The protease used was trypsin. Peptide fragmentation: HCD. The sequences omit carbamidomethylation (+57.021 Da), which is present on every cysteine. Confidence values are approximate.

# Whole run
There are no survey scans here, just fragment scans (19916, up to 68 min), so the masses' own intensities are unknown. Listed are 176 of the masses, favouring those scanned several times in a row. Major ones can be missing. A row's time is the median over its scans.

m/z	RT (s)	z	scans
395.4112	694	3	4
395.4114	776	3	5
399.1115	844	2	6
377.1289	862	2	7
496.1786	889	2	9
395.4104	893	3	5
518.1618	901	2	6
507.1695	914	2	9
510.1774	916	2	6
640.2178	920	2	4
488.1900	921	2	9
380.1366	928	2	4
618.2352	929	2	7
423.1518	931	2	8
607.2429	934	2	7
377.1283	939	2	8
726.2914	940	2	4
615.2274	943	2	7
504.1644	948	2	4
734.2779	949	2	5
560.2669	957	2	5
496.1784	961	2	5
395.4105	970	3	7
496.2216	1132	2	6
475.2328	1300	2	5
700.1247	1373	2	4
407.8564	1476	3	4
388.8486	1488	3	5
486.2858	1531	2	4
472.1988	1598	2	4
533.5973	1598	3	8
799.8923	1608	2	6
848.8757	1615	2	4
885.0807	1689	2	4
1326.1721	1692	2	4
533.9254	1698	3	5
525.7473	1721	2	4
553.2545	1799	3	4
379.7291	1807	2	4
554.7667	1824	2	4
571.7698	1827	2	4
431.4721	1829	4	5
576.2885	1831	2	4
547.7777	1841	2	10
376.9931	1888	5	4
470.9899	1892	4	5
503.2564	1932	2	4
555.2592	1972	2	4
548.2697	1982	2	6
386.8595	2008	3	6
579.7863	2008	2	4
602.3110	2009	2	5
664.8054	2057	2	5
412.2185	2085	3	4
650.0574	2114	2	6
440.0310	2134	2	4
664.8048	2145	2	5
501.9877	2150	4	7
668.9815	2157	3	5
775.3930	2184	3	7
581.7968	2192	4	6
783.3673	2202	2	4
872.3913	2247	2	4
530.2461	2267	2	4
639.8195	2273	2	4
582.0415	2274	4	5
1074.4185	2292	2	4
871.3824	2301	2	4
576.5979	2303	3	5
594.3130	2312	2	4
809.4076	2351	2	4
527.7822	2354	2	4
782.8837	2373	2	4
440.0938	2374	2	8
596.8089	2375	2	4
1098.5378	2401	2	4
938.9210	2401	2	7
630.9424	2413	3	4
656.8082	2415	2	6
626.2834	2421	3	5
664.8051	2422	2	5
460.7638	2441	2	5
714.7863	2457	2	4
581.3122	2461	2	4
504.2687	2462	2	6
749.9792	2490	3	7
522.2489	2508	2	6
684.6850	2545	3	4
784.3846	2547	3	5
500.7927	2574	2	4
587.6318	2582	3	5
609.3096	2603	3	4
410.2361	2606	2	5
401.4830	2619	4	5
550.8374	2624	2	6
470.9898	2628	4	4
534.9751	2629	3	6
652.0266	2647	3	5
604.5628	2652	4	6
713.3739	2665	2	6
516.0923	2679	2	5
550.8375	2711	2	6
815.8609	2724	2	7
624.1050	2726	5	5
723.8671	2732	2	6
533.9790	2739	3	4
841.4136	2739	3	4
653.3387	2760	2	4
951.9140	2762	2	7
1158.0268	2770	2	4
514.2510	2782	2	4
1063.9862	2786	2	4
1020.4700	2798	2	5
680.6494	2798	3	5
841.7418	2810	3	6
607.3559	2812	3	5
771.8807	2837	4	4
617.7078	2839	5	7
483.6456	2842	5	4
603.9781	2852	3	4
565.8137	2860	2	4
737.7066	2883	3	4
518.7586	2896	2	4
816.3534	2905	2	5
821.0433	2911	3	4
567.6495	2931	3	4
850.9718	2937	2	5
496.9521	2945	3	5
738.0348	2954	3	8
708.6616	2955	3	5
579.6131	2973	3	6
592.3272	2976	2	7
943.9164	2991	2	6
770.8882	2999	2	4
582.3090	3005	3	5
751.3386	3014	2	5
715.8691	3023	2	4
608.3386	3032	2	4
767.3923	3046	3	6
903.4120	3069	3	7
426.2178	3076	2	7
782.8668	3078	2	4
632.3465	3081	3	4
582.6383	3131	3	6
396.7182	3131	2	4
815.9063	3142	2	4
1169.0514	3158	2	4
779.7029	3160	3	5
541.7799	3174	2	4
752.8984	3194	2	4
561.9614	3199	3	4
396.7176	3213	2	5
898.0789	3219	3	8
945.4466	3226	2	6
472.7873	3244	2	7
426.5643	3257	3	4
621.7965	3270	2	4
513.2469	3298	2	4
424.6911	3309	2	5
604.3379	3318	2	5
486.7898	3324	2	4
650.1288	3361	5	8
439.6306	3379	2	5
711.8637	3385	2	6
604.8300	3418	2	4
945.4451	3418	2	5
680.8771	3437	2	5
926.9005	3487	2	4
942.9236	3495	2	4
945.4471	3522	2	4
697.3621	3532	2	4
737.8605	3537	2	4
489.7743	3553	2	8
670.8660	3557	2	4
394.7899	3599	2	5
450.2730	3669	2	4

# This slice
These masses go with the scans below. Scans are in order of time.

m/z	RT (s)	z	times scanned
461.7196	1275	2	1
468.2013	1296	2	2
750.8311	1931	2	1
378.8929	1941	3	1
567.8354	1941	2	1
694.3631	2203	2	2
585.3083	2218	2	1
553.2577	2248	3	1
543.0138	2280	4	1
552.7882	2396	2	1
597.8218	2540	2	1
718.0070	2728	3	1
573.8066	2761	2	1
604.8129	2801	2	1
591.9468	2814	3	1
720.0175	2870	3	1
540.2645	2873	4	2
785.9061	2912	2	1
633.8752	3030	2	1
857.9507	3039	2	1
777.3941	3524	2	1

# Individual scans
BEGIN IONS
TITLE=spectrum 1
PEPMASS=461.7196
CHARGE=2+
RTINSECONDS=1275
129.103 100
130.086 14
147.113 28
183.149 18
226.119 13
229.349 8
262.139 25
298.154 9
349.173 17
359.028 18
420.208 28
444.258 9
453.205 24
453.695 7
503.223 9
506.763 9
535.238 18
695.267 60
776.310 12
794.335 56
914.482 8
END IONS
Candidates, best first:
1. KVCDGTDK: 99%
Peak identities:
y1-H2O 129.103
y1-NH3 130.086
y1 147.113
y2 262.139
y4 420.208
parent-NH3 2+ 453.205
b4 503.223
y5 535.238
y6 695.267
y7 794.335

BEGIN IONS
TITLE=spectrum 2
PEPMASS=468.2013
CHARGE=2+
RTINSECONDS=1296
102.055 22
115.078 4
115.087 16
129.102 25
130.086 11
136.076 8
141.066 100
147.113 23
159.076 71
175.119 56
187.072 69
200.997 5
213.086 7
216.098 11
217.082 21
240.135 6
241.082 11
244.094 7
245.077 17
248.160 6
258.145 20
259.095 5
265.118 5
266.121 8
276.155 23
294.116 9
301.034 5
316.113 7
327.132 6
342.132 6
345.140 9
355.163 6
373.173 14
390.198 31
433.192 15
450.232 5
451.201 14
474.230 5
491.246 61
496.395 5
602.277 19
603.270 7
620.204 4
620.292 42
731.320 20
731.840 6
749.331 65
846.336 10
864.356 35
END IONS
Candidates, best first:
1. ADEETNEK: 99%
Peak identities:
imm(E) 102.055
y1-H2O 129.102
y1-NH3 130.086
y1 147.113
a2 159.076
b2 187.072
internal TN 216.098
internal DE-CO 217.082
internal NE 244.094
internal DE 245.077
y2-H2O 258.145
y2 276.155
b3 316.113
internal ETN-H2O 327.132
internal ETN 345.140
y3-NH3 373.173
y3 390.198
y4 491.246
y5-H2O 602.277
y5 620.292
y6-H2O 731.320
y6 749.331
y7 864.356

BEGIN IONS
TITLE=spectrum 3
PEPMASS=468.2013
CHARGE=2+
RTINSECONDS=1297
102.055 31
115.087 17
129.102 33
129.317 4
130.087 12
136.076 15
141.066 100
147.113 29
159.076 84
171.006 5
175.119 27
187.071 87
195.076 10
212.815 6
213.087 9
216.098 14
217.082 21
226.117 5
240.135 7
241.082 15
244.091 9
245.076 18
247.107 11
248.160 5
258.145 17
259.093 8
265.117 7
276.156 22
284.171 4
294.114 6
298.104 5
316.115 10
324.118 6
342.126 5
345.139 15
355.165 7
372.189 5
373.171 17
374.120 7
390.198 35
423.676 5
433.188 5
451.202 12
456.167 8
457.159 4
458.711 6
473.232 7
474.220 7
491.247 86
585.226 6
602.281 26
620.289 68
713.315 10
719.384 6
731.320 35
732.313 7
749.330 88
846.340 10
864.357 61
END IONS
Same precursor as scan 2 and at about the same time. The peaks in common include scan 2's b3, y1, y2, y3, y4, y5, y6 and y7.
Candidates, best first:
1. ADEETNEK: 99%
Peak identities:
imm(E) 102.055
y1-H2O 129.102
y1-NH3 130.087
y1 147.113
a2 159.076
b2 187.071
internal TN 216.098
internal DE-CO 217.082
internal EE-H2O 241.082
internal NE 244.091
internal DE 245.076
y2-H2O 258.145
internal EE 259.093
y2 276.156
b3-H2O 298.104
b3 316.115
internal ETN 345.139
y3-H2O 372.189
y3-NH3 373.171
internal DEE 374.120
y3 390.198
y7-H2O 2+ 423.676
y4-H2O 473.232
y4-NH3 474.220
y4 491.247
y5-H2O 602.281
y5 620.289
y6-H2O 731.320
y6-NH3 732.313
y6 749.330
y7-H2O 846.340
y7 864.357

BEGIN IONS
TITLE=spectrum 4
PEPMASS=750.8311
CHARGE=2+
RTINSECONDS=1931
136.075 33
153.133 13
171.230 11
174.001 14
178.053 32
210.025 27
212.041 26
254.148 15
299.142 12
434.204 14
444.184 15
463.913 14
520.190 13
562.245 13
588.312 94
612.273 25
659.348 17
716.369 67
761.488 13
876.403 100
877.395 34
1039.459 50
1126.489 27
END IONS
Candidates, best first:
1. YGGPSYCGAPTSQR: 99%
Peak identities:
imm(Y) 136.075
b5-H2O 444.184
y5 588.312
y11 2+ 612.273
y6 659.348
y7 716.369
y8 876.403
y9 1039.459
y10 1126.489

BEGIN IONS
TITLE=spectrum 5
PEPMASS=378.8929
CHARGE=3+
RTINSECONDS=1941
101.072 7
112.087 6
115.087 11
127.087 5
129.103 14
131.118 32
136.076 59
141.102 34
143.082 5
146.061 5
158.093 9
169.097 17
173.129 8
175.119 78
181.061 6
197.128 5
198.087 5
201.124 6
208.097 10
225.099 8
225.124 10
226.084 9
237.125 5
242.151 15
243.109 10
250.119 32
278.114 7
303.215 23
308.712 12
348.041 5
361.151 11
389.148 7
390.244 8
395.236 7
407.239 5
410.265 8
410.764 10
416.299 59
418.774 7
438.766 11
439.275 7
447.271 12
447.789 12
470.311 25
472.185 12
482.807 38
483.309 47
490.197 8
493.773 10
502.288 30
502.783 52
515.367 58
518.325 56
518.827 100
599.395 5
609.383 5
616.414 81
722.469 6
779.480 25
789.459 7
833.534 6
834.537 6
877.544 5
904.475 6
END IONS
Candidates, best first:
1. LQNYTVLKR: 99%
Peak identities:
imm(Q) 101.072
imm(R-NH3) 112.087
imm(Y) 136.076
y1-NH3 158.093
internal TV-CO 173.129
y1 175.119
internal TV 201.124
b2-NH3 225.124
b2 242.151
internal QN 243.109
internal NY-CO 250.119
internal NY 278.114
y2 303.215
y5 2+ 308.712
y6 2+ 390.244
y3 416.299
y8-H2O 2+ 502.288
y8-NH3 2+ 502.783
y4 515.367
y5-NH3 599.395
y5 616.414
y6 779.480

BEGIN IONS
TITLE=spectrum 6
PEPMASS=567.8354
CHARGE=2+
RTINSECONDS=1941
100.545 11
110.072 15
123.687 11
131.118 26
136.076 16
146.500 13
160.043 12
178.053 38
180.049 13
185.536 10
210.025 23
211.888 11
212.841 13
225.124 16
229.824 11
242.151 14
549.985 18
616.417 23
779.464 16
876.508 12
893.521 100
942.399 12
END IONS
Same neutral mass as scan 5, in a different charge state and at about the same time. The peaks in common include that scan's b2, y5 and y6.
Candidates, best first:
1. LQNYTVLKR: 90%
Peak identities:
imm(Y) 136.076
b2-NH3 225.124
b2 242.151
y5 616.417
y6 779.464
y7-NH3 876.508
y7 893.521

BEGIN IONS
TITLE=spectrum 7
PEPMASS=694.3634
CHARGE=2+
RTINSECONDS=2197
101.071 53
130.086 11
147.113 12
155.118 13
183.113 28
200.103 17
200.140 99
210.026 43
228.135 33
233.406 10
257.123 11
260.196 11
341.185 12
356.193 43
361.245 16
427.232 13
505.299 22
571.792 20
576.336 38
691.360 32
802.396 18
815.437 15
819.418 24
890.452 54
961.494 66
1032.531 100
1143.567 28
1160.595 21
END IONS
Candidates, best first:
1. NLQAAAQDAGSTIK: 99%
Peak identities:
imm(Q) 101.071
y1-NH3 130.086
y1 147.113
internal QA 200.103
a2 200.140
b2 228.135
y2 260.196
b3 356.193
y3 361.245
b4 427.232
y5 505.299
y12-H2O 2+ 571.792
y6 576.336
y7 691.360
y8-NH3 802.396
y8 819.418
y9 890.452
y10 961.494
y11 1032.531
y12-NH3 1143.567
y12 1160.595

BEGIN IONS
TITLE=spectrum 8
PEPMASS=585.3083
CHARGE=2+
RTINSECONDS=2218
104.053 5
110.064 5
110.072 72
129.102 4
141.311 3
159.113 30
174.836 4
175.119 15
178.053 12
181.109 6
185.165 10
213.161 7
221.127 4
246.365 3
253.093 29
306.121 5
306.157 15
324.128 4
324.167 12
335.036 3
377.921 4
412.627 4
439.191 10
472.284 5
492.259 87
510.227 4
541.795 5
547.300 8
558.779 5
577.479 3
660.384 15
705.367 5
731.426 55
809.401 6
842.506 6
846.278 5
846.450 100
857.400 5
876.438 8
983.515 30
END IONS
Candidates, best first:
1. SVHDALCIVR: 99%
Peak identities:
imm(H) 110.072
a2 159.113
y1 175.119
internal IV-CO 185.165
internal IV 213.161
internal HD 253.093
b3-H2O 306.157
internal HDA 324.128
b3 324.167
b4 439.191
y8 2+ 492.259
b5 510.227
y9 2+ 541.795
y4 547.300
y5 660.384
y6 731.426
y7 846.450
y8 983.515

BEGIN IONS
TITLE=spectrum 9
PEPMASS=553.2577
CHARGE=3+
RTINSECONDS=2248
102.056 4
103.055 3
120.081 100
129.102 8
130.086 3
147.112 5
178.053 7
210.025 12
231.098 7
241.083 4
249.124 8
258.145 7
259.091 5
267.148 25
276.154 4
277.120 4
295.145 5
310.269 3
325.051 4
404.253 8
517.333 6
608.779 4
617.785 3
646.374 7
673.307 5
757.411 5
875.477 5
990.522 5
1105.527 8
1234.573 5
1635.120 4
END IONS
Candidates, best first:
1. FFEEDDTQELKEK: 99%
Peak identities:
imm(E) 102.056
imm(F) 120.081
y1-H2O 129.102
y1-NH3 130.086
y1 147.112
internal EE-CO 231.098
y2-H2O 258.145
internal EE 259.091
a2 267.148
y2 276.154
b2 295.145
y3 404.253
y4 517.333
y10-H2O 2+ 608.779
y10 2+ 617.785
y5 646.374
y11-H2O 2+ 673.307
y6-NH3 757.411
y7 875.477
y9 1105.527
y10 1234.573

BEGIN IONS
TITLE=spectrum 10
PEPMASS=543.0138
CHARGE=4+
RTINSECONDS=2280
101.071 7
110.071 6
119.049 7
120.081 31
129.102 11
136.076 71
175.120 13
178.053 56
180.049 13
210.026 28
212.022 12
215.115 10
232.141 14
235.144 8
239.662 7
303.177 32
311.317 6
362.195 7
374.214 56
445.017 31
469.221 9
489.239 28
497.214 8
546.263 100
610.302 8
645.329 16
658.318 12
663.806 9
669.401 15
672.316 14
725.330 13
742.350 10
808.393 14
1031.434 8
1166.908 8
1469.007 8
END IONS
Candidates, best first:
1. QFTHIDKEQSFYVGDAAGR: 99%
Peak identities:
a1 101.071
imm(H) 110.071
imm(F) 120.081
imm(Y) 136.076
y1 175.120
y2-NH3 215.115
y2 232.141
y3 303.177
y4 374.214
y5 489.239
b4-NH3 497.214
y6 546.263
b5-NH3 610.302
y7 645.329
b11-H2O 2+ 672.316
b6-NH3 725.330
b6 742.350
y8 808.393

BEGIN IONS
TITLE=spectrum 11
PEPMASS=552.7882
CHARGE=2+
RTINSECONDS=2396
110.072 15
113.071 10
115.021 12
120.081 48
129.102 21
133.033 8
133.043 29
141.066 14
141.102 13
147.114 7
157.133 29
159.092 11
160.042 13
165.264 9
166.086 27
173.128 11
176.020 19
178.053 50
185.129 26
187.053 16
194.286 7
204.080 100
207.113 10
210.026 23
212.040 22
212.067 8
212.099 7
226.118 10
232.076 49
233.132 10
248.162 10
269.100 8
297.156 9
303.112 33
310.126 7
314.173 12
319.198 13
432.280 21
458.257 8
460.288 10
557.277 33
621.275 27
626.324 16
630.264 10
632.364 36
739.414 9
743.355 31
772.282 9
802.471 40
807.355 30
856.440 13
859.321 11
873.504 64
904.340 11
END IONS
Candidates, best first:
1. CAAGLAELATK: 99%
Peak identities:
y1-H2O 129.102
a1 133.043
y1 147.114
a2 204.080
b2 232.076
y2 248.162
b3 303.112
internal LAE 314.173
y3 319.198
y4 432.280
y6 632.364
y8 802.471
y9 873.504

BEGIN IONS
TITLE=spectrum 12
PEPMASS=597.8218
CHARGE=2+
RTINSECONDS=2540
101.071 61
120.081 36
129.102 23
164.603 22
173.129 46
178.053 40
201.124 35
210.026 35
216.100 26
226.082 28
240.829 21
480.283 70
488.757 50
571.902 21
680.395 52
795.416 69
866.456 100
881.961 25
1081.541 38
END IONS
Candidates, best first:
1. LSQADSLGYLK: 99%
Peak identities:
imm(Q) 101.071
y1-H2O 129.102
a2 173.129
b2 201.124
y4 480.283
y9-H2O 2+ 488.757
y6 680.395
y7 795.416
y8 866.456
y10 1081.541

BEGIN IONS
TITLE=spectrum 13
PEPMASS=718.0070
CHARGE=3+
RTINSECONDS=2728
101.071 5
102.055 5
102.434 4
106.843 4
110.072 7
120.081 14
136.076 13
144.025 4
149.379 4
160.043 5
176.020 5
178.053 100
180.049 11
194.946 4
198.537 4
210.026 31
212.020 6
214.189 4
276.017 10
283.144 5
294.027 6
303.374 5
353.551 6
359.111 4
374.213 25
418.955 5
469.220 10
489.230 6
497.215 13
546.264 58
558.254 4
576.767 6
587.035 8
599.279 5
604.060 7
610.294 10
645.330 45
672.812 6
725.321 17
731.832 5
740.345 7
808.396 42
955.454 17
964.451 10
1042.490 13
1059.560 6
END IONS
Compared with scan 10, the neutral mass is about 17.03 Da lighter. The peaks in common include that scan's y4, y6, y7 and y8. Moved by the same mass: scan 10's b6 to 725.321.
Candidates, best first:
1. (-17.03)-QFTHIDKEQSFYVGDAAGR: 99%
Peak identities:
imm(Q) 101.071
imm(E) 102.055
imm(H) 110.072
imm(F) 120.081
imm(Y) 136.076
y4 374.213
a4 469.220
b4 497.215
y6 546.264
y11-H2O 2+ 576.767
b10 2+ 599.279
b5 610.294
y7 645.330
b11 2+ 672.812
b6 725.321
y8 808.396
y9 955.454
b8-H2O 964.451
y10 1042.490

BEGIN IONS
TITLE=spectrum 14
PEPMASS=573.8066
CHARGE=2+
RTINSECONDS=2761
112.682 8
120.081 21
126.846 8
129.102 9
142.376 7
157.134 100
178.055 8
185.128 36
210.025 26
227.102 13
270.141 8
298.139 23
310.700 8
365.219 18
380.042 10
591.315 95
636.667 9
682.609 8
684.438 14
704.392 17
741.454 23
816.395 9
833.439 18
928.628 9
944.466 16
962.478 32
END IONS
Candidates, best first:
1. AIEEIPEAFK: 99%
Peak identities:
imm(F) 120.081
y1-H2O 129.102
a2 157.134
b2 185.128
internal PE 227.102
internal PEA 298.139
y3 365.219
y5 591.315
y6 704.392
y7 833.439
y8-H2O 944.466
y8 962.478

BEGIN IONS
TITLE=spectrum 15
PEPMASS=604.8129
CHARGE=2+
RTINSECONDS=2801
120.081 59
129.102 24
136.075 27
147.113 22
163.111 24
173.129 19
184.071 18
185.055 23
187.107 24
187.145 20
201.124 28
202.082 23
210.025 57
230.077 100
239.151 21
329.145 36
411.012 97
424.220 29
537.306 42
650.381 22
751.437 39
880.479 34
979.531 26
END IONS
Candidates, best first:
1. NDVETILNYK: 99%
Peak identities:
y1-H2O 129.102
imm(Y) 136.075
y1 147.113
a2 202.082
b2 230.077
b3 329.145
y3 424.220
y4 537.306
y5 650.381
y6 751.437
y7 880.479

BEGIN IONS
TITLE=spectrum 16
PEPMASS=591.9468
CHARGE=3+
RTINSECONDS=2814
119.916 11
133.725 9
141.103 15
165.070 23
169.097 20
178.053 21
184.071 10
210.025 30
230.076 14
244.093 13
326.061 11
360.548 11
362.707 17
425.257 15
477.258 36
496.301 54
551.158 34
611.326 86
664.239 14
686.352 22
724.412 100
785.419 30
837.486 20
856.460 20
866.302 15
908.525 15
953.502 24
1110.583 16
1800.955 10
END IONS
Candidates, best first:
1. M(+15.99)CDQISDAILDAHLR: 99%
Peak identities:
internal DQ 244.093
y6 2+ 362.707
y3 425.257
y4 496.301
b4 551.158
y5 611.326
b5 664.239
y6 724.412
y7 837.486
b7 866.302
y8 908.525
y10 1110.583

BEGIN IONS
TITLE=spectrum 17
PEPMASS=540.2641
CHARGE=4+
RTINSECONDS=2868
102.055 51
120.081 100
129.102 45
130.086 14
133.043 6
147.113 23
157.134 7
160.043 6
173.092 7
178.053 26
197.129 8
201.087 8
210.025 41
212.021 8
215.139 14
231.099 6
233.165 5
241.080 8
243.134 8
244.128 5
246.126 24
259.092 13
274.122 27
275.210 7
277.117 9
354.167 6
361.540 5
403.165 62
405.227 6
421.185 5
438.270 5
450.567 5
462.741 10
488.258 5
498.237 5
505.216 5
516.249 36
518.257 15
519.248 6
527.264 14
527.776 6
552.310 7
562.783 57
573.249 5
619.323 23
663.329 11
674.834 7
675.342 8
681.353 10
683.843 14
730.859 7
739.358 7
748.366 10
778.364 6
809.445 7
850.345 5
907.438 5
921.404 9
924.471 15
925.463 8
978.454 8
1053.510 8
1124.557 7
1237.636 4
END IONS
Candidates, best first:
1. CLELFEELAEDKENYKK: 99%
Peak identities:
imm(E) 102.055
imm(F) 120.081
y1-H2O 129.102
y1-NH3 130.086
a1 133.043
y1 147.113
internal AE-CO 173.092
internal AE 201.087
internal LE-CO 215.139
internal EE-CO 231.099
internal EE-H2O 241.080
internal LE 243.134
internal DK 244.128
a2 246.126
internal EE 259.092
b2 274.122
y2 275.210
internal FE 277.117
b3 403.165
y6 2+ 405.227
y3 438.270
y7 2+ 462.741
b4-H2O 498.237
b4 516.249
y8-H2O 2+ 518.257
y8 2+ 527.264
y4 552.310
y9 2+ 562.783
y10 2+ 619.323
y11-H2O 2+ 674.834
y11-NH3 2+ 675.342
y5 681.353
y11 2+ 683.843
b12 2+ 739.358
y12 2+ 748.366
y6 809.445
y7-NH3 907.438
b7 921.404
y7 924.471
y8 1053.510
y9 1124.557
y10 1237.636

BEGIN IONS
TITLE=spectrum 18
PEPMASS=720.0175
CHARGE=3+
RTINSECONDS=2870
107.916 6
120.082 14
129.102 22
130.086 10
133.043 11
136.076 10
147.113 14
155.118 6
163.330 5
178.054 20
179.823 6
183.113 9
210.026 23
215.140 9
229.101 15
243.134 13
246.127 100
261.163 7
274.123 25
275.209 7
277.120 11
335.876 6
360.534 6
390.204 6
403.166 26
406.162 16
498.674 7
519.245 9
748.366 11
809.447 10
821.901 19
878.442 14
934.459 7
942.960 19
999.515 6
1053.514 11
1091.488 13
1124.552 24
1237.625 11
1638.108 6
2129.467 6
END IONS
Same neutral mass as scan 17, at another charge and at about the same time. Recurring here: that scan's b3, y1, y2, y6, y8, y9, y10 and y12 2+.
Candidates, best first:
1. CLELFEELAEDKENYKK: 99%
Peak identities:
imm(F) 120.082
y1-H2O 129.102
y1-NH3 130.086
a1 133.043
imm(Y) 136.076
y1 147.113
internal LE-CO 215.140
internal LE 243.134
a2 246.127
b2 274.123
y2 275.209
internal FE 277.120
internal ELF 390.204
b3 403.166
internal FEE 406.162
internal ELFE 519.245
y12 2+ 748.366
y6 809.447
y13 2+ 821.901
y14 2+ 878.442
y15-NH3 2+ 934.459
y15 2+ 942.960
y16 2+ 999.515
y8 1053.514
y9 1124.552
y10 1237.625

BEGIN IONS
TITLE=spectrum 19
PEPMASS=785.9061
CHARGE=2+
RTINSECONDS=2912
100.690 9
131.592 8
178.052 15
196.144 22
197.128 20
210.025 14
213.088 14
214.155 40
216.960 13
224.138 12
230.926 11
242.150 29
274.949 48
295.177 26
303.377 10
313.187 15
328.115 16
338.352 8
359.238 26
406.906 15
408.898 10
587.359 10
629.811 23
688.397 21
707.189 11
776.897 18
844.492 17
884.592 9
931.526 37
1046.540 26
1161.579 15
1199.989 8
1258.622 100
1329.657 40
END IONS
Candidates, best first:
1. QIAPDDSGVTLDALR: 99%
Peak identities:
internal PD 213.088
a2 214.155
b2-H2O 224.138
b2 242.150
b3-H2O 295.177
b3 313.187
internal PDD 328.115
y3 359.238
y5 587.359
y12 2+ 629.811
y6 688.397
parent-H2O 2+ 776.897
y8 844.492
y9 931.526
y10 1046.540
y11 1161.579
y12 1258.622
y13 1329.657

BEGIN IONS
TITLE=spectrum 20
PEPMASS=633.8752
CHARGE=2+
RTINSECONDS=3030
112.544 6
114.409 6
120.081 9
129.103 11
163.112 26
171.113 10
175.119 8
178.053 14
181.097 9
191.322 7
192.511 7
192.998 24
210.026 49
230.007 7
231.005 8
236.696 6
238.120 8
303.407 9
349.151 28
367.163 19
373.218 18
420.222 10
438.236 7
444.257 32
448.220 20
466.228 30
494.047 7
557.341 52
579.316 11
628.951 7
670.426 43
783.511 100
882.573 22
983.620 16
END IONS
Candidates, best first:
1. EGPTVLILAPTR: 99%
Peak identities:
y1 175.119
b4-H2O 367.163
y3 373.218
y4 444.257
b5-H2O 466.228
y5 557.341
b6-H2O 579.316
y6 670.426
y7 783.511
y8 882.573
y9 983.620

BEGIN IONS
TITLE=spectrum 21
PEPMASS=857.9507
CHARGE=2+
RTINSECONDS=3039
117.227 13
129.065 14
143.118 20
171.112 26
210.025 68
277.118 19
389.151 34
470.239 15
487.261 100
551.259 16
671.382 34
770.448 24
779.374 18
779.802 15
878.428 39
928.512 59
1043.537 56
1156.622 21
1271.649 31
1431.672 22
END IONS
Candidates, best first:
1. AVLCDLDGTVALPTNR: 90%
Peak identities:
a2 143.118
b2 171.112
y4-NH3 470.239
y4 487.261
y6 671.382
y7 770.448
y9 928.512
y10 1043.537
y11 1156.622
y12 1271.649
y13 1431.672

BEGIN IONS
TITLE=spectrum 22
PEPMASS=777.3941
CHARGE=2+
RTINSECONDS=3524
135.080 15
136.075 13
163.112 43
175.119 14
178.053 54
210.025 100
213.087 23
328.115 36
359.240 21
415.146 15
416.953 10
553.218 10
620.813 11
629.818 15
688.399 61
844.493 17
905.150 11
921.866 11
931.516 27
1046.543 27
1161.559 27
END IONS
Relative to scan 19, this peptide measures about 17.02 Da lighter. The peaks in common include scan 19's y3, y6, y8, y9, y10, y11 and y12 2+.
Candidates, best first:
1. (-17.03)-QIAPDDSGVTLDALR: 99%
Peak identities:
y1 175.119
internal PDD 328.115
y3 359.240
internal PDDS 415.146
y12-H2O 2+ 620.813
y12 2+ 629.818
y6 688.399
y8 844.493
y9 931.516
y10 1046.543
y11 1161.559

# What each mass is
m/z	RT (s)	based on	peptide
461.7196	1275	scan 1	KVCDGTDK
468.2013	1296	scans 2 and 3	ADEETNEK
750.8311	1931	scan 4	YGGPSYCGAPTSQR
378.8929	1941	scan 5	LQNYTVLKR
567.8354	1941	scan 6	LQNYTVLKR
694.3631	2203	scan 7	NLQAAAQDAGSTIK
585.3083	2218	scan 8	SVHDALCIVR
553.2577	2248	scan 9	FFEEDDTQELKEK
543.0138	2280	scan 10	QFTHIDKEQSFYVGDAAGR
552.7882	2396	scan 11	CAAGLAELATK
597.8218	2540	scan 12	LSQADSLGYLK
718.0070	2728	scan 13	(-17.03)-QFTHIDKEQSFYVGDAAGR
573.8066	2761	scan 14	AIEEIPEAFK
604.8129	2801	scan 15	NDVETILNYK
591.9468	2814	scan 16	M(+15.99)CDQISDAILDAHLR
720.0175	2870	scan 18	CLELFEELAEDKENYKK
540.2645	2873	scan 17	CLELFEELAEDKENYKK
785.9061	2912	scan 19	QIAPDDSGVTLDALR
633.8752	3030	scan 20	EGPTVLILAPTR
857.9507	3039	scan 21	AVLCDLDGTVALPTNR
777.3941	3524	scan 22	(-17.03)-QIAPDDSGVTLDALR